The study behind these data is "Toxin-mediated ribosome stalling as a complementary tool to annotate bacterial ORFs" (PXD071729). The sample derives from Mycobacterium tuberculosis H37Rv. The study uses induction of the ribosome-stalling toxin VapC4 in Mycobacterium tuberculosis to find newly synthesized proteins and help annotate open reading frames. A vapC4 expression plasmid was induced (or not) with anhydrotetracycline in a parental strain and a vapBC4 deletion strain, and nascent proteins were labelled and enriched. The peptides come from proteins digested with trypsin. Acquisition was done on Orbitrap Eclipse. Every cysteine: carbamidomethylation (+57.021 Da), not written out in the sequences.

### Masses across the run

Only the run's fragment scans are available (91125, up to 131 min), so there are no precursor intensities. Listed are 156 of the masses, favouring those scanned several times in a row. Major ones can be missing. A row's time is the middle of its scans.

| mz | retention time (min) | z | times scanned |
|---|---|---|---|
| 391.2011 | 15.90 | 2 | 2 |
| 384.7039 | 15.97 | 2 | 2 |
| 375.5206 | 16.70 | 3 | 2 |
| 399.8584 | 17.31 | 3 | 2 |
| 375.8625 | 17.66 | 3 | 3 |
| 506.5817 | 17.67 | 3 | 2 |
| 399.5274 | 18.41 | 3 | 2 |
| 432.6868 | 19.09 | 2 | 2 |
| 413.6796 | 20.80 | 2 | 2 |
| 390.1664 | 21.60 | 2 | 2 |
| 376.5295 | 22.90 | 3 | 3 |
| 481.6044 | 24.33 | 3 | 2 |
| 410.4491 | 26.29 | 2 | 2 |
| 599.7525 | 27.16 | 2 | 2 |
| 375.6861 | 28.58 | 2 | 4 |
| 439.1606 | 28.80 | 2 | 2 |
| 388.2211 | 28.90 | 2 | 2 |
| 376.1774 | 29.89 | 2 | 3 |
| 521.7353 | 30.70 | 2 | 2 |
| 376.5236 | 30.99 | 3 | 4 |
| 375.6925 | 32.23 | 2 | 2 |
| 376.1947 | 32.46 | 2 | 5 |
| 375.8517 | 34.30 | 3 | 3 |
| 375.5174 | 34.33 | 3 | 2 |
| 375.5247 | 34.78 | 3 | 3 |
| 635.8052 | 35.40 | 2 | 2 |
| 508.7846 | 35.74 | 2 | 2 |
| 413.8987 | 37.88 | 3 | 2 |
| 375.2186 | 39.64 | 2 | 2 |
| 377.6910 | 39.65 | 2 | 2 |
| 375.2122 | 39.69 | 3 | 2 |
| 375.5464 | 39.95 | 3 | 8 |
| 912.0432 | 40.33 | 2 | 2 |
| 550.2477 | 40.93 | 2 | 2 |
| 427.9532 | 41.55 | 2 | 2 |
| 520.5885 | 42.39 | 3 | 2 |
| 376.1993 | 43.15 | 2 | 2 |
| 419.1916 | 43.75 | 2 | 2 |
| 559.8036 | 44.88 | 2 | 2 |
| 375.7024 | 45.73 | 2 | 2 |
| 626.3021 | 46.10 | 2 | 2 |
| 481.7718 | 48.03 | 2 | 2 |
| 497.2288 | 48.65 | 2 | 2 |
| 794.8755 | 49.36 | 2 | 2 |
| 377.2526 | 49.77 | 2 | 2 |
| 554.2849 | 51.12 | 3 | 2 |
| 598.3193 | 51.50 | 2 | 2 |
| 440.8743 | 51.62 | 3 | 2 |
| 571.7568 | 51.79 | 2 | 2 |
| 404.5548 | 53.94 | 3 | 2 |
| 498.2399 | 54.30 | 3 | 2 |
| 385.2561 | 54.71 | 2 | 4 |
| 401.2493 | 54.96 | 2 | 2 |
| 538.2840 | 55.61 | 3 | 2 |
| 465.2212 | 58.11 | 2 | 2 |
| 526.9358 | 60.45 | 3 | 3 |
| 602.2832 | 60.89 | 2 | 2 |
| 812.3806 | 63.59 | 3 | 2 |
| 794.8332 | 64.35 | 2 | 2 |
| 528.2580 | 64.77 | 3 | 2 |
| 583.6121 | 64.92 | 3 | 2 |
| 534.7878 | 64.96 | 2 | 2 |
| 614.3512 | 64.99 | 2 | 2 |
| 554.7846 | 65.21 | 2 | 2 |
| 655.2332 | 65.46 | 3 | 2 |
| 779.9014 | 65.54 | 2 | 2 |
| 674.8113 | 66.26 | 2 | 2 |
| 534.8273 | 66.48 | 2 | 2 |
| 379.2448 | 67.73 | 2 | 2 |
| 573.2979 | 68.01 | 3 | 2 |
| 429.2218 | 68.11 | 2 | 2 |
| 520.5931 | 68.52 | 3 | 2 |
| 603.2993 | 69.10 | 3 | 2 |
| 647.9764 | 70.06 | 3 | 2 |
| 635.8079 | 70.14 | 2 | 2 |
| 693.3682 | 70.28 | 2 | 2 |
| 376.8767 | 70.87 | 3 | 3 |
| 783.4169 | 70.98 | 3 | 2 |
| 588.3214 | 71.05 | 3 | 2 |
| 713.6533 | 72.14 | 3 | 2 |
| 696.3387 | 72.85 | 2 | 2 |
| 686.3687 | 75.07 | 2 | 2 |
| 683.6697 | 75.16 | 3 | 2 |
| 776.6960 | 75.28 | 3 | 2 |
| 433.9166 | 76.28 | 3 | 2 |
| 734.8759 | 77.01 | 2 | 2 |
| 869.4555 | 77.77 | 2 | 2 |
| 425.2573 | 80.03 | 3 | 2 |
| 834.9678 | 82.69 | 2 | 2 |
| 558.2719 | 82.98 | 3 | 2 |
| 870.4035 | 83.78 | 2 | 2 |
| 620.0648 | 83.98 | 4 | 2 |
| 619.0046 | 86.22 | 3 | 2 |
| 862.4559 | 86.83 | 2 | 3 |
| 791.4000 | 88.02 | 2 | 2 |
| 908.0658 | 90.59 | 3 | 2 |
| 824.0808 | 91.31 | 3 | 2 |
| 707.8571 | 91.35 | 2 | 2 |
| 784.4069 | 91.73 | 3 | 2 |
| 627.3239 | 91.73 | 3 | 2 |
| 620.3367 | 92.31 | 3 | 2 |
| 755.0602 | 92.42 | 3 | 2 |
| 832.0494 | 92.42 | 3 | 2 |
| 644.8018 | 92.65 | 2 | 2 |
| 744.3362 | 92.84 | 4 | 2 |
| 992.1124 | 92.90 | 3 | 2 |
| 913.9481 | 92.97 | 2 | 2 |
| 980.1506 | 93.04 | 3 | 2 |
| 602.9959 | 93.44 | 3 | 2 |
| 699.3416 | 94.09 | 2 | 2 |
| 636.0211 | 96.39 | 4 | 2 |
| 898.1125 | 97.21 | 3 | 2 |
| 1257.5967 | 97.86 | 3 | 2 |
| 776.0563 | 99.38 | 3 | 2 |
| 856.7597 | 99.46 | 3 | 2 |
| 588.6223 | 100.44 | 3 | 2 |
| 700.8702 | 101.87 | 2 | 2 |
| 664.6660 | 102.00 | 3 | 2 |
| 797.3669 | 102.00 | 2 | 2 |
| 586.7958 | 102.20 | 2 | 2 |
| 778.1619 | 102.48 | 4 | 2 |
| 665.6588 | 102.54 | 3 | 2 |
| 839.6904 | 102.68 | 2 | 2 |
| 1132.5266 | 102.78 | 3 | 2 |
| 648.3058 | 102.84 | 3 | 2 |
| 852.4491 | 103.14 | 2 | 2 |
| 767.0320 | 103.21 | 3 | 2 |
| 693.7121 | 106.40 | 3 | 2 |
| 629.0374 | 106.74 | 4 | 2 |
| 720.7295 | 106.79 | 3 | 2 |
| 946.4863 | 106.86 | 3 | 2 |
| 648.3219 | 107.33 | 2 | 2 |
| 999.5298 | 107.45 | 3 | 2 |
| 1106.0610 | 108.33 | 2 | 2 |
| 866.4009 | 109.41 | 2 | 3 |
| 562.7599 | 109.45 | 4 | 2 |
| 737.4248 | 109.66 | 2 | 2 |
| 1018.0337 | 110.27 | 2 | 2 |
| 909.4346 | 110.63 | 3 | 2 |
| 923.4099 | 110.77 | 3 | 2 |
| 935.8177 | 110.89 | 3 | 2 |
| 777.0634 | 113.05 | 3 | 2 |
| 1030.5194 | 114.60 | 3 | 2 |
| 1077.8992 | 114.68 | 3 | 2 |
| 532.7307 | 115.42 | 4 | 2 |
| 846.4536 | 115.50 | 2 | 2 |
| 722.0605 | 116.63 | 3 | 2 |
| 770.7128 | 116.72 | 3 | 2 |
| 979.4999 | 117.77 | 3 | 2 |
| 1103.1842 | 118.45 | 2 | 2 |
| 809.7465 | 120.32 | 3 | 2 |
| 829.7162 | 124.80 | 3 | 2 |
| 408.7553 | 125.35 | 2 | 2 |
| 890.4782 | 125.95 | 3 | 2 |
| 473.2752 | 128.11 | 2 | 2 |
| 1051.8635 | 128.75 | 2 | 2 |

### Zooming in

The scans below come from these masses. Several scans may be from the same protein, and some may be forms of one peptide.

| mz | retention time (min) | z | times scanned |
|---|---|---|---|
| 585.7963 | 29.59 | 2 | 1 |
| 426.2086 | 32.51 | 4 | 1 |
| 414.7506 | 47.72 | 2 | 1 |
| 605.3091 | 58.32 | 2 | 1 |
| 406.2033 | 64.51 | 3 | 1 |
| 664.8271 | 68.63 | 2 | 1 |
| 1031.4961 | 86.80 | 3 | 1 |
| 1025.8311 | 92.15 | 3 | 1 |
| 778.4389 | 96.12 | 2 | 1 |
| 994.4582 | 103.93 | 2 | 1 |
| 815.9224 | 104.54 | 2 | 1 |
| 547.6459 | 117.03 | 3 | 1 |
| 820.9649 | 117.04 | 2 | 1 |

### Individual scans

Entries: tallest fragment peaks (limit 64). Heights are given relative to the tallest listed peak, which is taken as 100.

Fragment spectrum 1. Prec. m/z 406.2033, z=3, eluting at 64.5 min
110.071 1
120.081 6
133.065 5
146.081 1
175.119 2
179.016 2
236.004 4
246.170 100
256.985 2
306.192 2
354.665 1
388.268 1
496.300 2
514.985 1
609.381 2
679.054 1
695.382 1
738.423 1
Peak assignments: {"y1 +R": 175.119, "y4 +AHL": 496.300, "y5 +L": 609.381, "y6 +E": 738.423, "immonium H": 110.071, "immonium F": 120.081}
Hits:
#1 FSDEELAHLR, probability 0.90
Protein: Methyltransferase domain-containing protein (Rv2423, P71925)

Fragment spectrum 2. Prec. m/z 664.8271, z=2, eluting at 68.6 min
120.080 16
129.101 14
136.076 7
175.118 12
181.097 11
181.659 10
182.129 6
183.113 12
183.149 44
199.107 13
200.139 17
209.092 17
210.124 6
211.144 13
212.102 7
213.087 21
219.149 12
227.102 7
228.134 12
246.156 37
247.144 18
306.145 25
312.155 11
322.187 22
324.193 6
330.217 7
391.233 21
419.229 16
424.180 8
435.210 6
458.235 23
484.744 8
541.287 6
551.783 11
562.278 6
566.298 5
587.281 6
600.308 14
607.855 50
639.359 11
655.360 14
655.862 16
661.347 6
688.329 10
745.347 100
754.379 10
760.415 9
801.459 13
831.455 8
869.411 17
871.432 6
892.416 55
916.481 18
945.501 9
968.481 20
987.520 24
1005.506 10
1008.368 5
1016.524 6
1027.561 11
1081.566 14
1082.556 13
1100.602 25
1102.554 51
Peak assignments: {"y1 +R": 175.118, "y2 +A": 246.156, "y4 +PD": 458.235, "y5 +E": 587.281, "y6 +T": 688.329, "y7 +G": 745.347, "y8 +F": 892.416, "y9 +L": 1005.506, "y10 +P": 1102.554, "y10 2+": 551.783, "y11 2+ +P": 600.308, "b2 +EP": 227.102, "b8": 871.432, "b9 +P": 968.481, "b2-H2O": 209.092, "b3-H2O": 306.145, "b4-H2O": 419.229, "b5-H2O": 566.298, "a2": 199.107, "internal-PL-CO": 183.149, "internal-PL": 211.144, "internal-PD": 213.087, "immonium F": 120.080}
Hits:
#1 EPPLFGTEPDAR, probability 0.99
Protein: Methyltransferase domain-containing protein (Rv2423, P71925)

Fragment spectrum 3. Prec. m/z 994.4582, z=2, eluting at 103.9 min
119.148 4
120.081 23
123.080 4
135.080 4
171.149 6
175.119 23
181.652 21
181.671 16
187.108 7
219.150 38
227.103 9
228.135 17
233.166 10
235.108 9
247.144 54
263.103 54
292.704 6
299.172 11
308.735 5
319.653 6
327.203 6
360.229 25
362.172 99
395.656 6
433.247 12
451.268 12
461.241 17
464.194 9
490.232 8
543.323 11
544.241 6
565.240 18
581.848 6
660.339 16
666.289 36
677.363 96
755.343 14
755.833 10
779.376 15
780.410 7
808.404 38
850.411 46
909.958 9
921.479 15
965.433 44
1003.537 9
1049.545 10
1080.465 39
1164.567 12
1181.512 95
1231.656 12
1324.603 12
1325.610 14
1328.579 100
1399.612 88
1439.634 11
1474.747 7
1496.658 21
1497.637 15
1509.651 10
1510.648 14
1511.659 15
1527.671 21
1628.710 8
Peak assignments: {"y1 +R": 175.119, "y3 +CE": 464.194, "y4 +T": 565.240, "y5 +T": 666.289, "y6 +L": 779.376, "y7 +A": 850.411, "y8 +D": 965.433, "y9 +D": 1080.465, "y10 +T": 1181.512, "y11 +F": 1328.579, "y12 +A": 1399.612, "y13 +Q": 1527.671, "b2 +FD": 263.103, "b3 +V": 362.172, "b4 +V": 461.241, "b6 +QA": 660.339, "y13-H2O": 1509.651, "y13-NH3": 1510.648, "y13-H2O 2+": 755.343, "y13-NH3 2+": 755.833, "a2": 235.108, "a4": 433.247, "internal-VQ": 228.135, "internal-VQA": 299.172, "internal-VVQ": 327.203, "immonium F": 120.081, "y13-NH3 isotope": 1511.659}
Hits:
#1 FDVVQAFTDDALTTCER, probability 0.99
Protein: Conserved serine rich protein (Rv0991c, O05574)
Probably co-isolated: VFIMGDCDQLMPEYLR, charge 2, m/z 993.96; its peaks: b2 247.144, b3 360.229, y3 451.268, y5 677.363, y6 808.404, y8 1049.545, y9 1164.567, y10 1324.603, y11 1439.634, y12 1496.658

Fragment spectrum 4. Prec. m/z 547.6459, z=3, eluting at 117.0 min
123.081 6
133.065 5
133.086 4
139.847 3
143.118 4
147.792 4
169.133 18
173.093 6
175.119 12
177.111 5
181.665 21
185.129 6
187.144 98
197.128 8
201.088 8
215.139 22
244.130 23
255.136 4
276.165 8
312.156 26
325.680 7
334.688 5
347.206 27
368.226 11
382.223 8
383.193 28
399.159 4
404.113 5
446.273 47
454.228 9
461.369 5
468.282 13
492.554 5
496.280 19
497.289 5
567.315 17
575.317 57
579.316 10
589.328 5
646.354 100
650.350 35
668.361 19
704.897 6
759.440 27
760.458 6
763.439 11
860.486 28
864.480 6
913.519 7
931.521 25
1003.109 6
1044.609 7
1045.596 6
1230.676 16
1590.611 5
Peak assignments: {"y1 +R": 175.119, "y2 +T": 276.165, "y3 +A": 347.206, "y4 +V": 446.273, "y5 +E": 575.317, "y6 +A": 646.354, "y7 +L": 759.440, "y8 +T": 860.486, "y9 +A": 931.521, "y10 +L": 1044.609, "y12 +DA": 1230.676, "b2 +TL": 215.139, "y9-H2O": 913.519, "y14-H2O 2+": 704.897, "b2-H2O": 197.128, "b6-H2O": 579.316, "b8-H2O": 763.439, "b9-H2O": 864.480, "a2": 187.144, "internal-AT": 173.093, "internal-AL": 185.129, "internal-AE": 201.088, "internal-PVD": 312.156, "internal-PVDA": 383.193, "internal-PVDAL": 496.280, "internal-PVDALA": 567.315}
Hits:
#1 TLPVDALATLAEVATR, probability 0.99
Protein: Conserved protein (Rv3813c, O07810)

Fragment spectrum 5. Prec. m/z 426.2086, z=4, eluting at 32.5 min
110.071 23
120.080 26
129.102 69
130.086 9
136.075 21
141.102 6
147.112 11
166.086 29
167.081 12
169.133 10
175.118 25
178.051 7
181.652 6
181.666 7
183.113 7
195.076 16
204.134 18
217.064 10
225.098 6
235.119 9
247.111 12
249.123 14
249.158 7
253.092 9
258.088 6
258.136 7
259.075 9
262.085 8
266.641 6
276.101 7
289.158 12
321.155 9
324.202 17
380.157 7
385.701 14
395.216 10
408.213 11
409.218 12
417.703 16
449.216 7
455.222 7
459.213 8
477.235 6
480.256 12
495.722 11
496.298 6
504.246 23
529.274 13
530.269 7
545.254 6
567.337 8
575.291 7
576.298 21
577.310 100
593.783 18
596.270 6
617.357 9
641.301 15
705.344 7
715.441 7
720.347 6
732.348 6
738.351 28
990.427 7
Peak assignments: {"y1 +R": 175.118, "y3 +M(+15.99)H": 459.213, "y4 +H": 596.270, "y7 2+ +LAE": 455.222, "b5": 529.274, "y3-CH4SO": 395.216, "y6-CH4SO": 732.348, "b2-NH3 2+": 120.080, "b9-H2O 2+": 480.256, "b10-NH3 2+": 545.254, "immonium H": 110.071, "immonium Y": 136.075}
Hits:
#1 VRDSATYLAEHM(+15.99)HR, probability 0.90
Protein: Possible oxidoreductase (Rv3368c, O50397)

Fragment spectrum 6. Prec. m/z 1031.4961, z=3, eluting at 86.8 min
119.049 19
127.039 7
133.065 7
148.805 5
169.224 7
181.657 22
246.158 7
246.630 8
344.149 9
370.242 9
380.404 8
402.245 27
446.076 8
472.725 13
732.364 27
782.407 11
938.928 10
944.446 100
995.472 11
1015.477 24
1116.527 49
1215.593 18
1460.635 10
Peak assignments: {"y2 +AR": 246.158, "y4 +GV": 402.245, "y9": 944.446, "y9 2+": 472.725, "y10 +A": 1015.477, "y11 +T": 1116.527, "y12 +V": 1215.593, "b11": 995.472}
Hits:
#1 AGLGVAM(+15.99)GNAHPDALAVADEVTAPNSEDGVAR picked at isotope +1, probability 0.60
Protein: Conserved protein (Rv3813c, O07810), if the peptide is right

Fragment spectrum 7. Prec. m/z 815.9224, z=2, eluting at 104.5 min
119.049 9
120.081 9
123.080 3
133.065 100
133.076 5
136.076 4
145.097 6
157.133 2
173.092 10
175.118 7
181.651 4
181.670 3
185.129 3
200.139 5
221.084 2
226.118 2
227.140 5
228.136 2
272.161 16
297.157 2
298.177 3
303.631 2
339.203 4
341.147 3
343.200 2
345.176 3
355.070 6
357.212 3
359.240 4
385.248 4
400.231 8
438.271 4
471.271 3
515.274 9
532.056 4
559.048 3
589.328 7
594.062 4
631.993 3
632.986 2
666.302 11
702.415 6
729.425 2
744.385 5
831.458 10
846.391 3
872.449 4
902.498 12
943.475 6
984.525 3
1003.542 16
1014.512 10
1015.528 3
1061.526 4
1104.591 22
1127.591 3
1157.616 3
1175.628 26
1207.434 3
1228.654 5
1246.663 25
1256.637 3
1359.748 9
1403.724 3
Peak assignments: {"y1 +R": 175.118, "y4 +PGA": 400.231, "y5 +A": 471.271, "y7 +CL": 744.385, "y8 +Q": 872.449, "y9 +A": 943.475, "y10 +A": 1014.512, "y11 +L": 1127.591, "y12 +E": 1256.637, "y13 +F": 1403.724, "b2 +NL": 228.136, "a2": 200.139, "immonium F": 120.081}
Hits:
#1 NLFELAAQCLAPGAR, probability 0.90
Protein: Methyltransferase domain-containing protein (Rv2423, P71925)
Probably co-isolated: TAVLAATTAELTEALR, charge 2, m/z 815.95; its peaks: b2 173.092, b3 272.161, y3 359.240, b4 385.248, y5 589.328, y6 702.415, y7 831.458, y8 902.498, y9 1003.542, y10 1104.591, y11 1175.628, y12 1246.663, y13 1359.748

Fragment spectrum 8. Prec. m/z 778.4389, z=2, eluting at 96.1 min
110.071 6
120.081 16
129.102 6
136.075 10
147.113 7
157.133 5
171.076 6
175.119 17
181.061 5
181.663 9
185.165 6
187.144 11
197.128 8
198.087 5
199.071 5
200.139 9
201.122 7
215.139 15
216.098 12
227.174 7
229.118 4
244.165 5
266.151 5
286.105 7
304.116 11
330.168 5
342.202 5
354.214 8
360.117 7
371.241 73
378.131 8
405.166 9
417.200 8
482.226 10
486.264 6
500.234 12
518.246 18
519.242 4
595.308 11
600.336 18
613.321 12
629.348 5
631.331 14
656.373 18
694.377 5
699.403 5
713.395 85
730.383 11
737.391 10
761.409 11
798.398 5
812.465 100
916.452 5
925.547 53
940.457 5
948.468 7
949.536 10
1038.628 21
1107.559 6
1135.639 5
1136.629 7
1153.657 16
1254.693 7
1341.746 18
Peak assignments: {"y1 +R": 175.119, "y3 +PV": 371.241, "y4 +D": 486.264, "y6 +GL": 656.373, "y7 +G": 713.395, "y8 +V": 812.465, "y9 +I": 925.547, "y10 +L": 1038.628, "y11 +D": 1153.657, "y13 +ST": 1341.746, "b2 +LT": 215.139, "b5 +STD": 518.246, "b6 +L": 631.331, "y3-NH3": 354.214, "y11-H2O": 1135.639, "y11-NH3": 1136.629, "b2-H2O": 197.128, "b5-H2O": 500.234, "b6-H2O": 613.321, "a2": 187.144, "internal-DL-CO": 201.122, "internal-LI": 227.174, "internal-DL": 229.118, "internal-STD-H2O": 286.105, "internal-STD": 304.116, "internal-TDL": 330.168, "internal-DLI": 342.202, "internal-STDL": 417.200}
Hits:
#1 LTSTDLIVGGLDPVR, probability 0.99
Protein: Conserved protein (Rv3732, O69699)

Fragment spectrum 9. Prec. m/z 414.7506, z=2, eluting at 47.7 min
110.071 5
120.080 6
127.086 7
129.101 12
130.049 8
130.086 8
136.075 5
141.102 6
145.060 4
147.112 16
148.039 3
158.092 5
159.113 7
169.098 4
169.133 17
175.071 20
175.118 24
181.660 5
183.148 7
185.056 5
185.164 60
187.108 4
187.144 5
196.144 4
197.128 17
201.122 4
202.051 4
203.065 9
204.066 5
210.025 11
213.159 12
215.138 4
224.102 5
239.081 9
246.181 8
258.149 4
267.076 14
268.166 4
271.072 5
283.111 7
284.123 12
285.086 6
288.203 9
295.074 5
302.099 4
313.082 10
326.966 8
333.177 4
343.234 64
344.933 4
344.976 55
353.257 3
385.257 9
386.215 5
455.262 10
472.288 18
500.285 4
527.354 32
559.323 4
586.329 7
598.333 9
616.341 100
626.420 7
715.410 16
Peak assignments: {"y1 +R": 175.118, "y4 +PLS": 472.288, "y5 +S": 559.323, "y6 +G": 616.341, "y7 +V": 715.410, "b2 +LV": 213.159, "y1-NH3": 158.092, "y4-NH3": 455.262, "y6-H2O": 598.333, "a2": 185.164}
Hits:
#1 LVGSPLSR, probability 0.95
Protein: Antitoxin VapB11 (vapB11, P9WLU3)

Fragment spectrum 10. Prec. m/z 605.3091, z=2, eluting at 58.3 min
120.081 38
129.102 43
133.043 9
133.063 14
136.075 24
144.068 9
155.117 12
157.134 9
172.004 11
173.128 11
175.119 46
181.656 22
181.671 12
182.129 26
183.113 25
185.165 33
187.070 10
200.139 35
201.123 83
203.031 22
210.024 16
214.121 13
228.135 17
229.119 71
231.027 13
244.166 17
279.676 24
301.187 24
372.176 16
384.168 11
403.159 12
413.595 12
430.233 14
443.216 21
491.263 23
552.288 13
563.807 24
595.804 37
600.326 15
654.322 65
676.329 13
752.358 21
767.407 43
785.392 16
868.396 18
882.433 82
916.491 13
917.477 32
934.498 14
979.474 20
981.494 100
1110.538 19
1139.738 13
Peak assignments: {"y1 +R": 175.119, "y4 +QTS": 491.263, "y5 +Y": 654.322, "y6 +I": 767.407, "y7 +D": 882.433, "y8 +V": 981.494, "y9 +E": 1110.538, "b2 +VE": 229.119, "b4 +VD": 443.216, "a2": 201.123, "immonium Y": 136.075}
Hits:
#1 VEVDIYQTSR, probability 0.99
Protein: Conserved protein (Rv3732, O69699)

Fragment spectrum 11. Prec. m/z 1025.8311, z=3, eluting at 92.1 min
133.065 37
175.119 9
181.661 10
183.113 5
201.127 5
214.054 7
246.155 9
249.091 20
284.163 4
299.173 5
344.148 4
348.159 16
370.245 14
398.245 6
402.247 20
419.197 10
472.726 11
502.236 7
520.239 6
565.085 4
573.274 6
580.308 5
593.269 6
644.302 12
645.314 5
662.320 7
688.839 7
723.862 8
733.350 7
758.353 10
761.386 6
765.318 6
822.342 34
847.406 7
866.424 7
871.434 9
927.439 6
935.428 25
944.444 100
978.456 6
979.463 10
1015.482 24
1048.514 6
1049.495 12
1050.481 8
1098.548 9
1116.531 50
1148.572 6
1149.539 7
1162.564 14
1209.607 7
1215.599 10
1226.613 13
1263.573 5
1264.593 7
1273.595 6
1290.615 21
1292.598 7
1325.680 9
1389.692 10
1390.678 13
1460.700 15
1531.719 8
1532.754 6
Peak assignments: {"y1 +R": 175.119, "y2 +A": 246.155, "y4 +GV": 402.247, "y7 +SED": 733.350, "y9 +PN": 944.444, "y9 2+": 472.726, "y10 +A": 1015.482, "y11 +T": 1116.531, "y12 +V": 1215.599, "b4": 299.173, "b5 +V": 398.245, "b16 2+": 723.862, "b19 2+ +VAD": 866.424, "a5": 370.245, "internal-DEV": 344.148}
Hits:
#1 AGLGVAMGNAHPDALAVADEVTAPNSEDGVAR, probability 0.90
Protein: Conserved protein (Rv3813c, O07810)
Probably co-isolated: TM(+15.99)VATAAVQNLLGGDEAM(+15.99)AR, charge 2, m/z 1026.00; its peaks: b2 249.091, b3 348.159, b4 419.197, y5 593.269, b7 662.320, b8 761.386, y7 765.318, y8 822.342, y9 935.428, y10 1048.514, y12 1290.615

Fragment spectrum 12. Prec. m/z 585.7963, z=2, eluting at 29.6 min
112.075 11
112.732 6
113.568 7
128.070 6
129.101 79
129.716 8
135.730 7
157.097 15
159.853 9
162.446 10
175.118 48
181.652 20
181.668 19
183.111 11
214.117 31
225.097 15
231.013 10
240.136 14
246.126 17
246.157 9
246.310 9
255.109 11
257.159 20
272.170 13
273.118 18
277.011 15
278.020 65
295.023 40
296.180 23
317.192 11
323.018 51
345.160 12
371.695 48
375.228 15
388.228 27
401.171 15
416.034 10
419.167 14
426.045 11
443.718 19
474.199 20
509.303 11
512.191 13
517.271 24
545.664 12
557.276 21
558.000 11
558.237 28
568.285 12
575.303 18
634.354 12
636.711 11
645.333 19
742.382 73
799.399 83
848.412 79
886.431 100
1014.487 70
Peak assignments: {"y1 +R": 175.118, "y2 +A": 246.157, "y3 +A": 317.192, "y4 +A": 388.228, "y5 +E": 517.271, "y6 +Q": 645.333, "y7 +P": 742.382, "y7 2+": 371.695, "y8 +G": 799.399, "y9 +S": 886.431, "y9 2+": 443.718, "y11 +GA": 1014.487, "y12 2+ +V": 557.276, "b2 +GV": 157.097, "b3 +G": 214.117, "a2": 129.101, "internal-GASG": 273.118}
Hits:
#1 GVGASGPQEAAAR, probability 0.99
Protein: Conserved protein (Rv3732, O69699)

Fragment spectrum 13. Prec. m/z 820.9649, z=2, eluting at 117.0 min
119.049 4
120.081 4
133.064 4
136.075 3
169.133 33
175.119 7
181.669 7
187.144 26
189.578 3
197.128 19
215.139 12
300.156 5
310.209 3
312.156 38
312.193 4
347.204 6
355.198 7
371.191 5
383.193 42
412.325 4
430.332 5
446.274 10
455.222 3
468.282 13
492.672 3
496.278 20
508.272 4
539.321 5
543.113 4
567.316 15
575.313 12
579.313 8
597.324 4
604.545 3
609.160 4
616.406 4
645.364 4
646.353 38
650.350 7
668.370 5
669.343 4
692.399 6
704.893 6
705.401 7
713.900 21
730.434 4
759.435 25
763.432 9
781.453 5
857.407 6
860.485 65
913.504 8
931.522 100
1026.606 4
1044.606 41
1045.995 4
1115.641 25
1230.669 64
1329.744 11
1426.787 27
The same neutral mass as scan 4, at another charge and at about the same time. Recurring here: scan 4's y4, y5, y6, y7, y8, y9, y10 and y12.
Peak assignments: {"y1 +R": 175.119, "y3 +AT": 347.204, "y4 +V": 446.274, "y5 +E": 575.313, "y6 +A": 646.353, "y7 +L": 759.435, "y8 +T": 860.485, "y9 +A": 931.522, "y10 +L": 1044.606, "y11 +A": 1115.641, "y12 +D": 1230.669, "y13 +V": 1329.744, "y14 +P": 1426.787, "y14 2+": 713.900, "b2 +TL": 215.139, "b3 +P": 312.193, "b6 +VDA": 597.324, "b8 +LA": 781.453, "y9-H2O": 913.504, "y14-H2O 2+": 704.893, "b2-H2O": 197.128, "b5-H2O": 508.272, "b6-H2O": 579.313, "b7-H2O": 692.399, "b8-H2O": 763.432, "a2": 187.144, "internal-DAL": 300.156, "internal-PVD": 312.156, "internal-DALA": 371.191, "internal-PVDA": 383.193, "internal-PVDAL": 496.278, "internal-PVDALA": 567.316}
Hits:
#1 TLPVDALATLAEVATR, probability 0.99
Protein: Conserved protein (Rv3813c, O07810)

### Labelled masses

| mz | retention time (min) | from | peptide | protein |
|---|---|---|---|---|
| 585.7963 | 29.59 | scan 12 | GVGASGPQEAAAR | Conserved protein (O69699) |
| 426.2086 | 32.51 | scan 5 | VRDSATYLAEHM(+15.99)HR | Possible oxidoreductase (O50397) |
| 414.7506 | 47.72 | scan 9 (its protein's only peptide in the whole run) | LVGSPLSR | vapB11 (rests on one peptide) |
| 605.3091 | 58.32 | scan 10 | VEVDIYQTSR | Conserved protein (O69699) |
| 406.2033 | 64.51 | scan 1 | FSDEELAHLR | Methyltransferase domain-containing protein (P71925) |
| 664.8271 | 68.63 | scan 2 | EPPLFGTEPDAR | Methyltransferase domain-containing protein (P71925) |
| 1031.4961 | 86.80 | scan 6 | AGLGVAM(+15.99)GNAHPDALAVADEVTAPNSEDGVAR picked at isotope +1 (uncertain) | Conserved protein (O07810), if the peptide is right |
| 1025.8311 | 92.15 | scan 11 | AGLGVAMGNAHPDALAVADEVTAPNSEDGVAR | Conserved protein (O07810) |
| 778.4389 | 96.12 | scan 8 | LTSTDLIVGGLDPVR | Conserved protein (O69699) |
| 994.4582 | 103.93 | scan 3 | FDVVQAFTDDALTTCER | Conserved serine rich protein (O05574) |
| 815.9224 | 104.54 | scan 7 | NLFELAAQCLAPGAR | Methyltransferase domain-containing protein (P71925) |
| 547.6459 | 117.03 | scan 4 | TLPVDALATLAEVATR | Conserved protein (O07810) |
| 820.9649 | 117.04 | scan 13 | TLPVDALATLAEVATR | Conserved protein (O07810) |

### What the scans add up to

- Scans 1, 2 and 7: 3 peptides of Methyltransferase domain-containing protein (Rv2423, P71925). These scans cover residues 60-69, 123-134 and 233-247 of its 348 residues.
- Scans 4, 11 and 13: 2 peptides of Conserved protein (Rv3813c, O07810). These scans cover residues 87-102 and 235-266 of its 273 residues. Scan 6 may belong here too.
- Scans 8, 10 and 12: 3 peptides of Conserved protein (Rv3732, O69699). These scans cover residues 119-131, 191-205 and 282-291 of its 352 residues.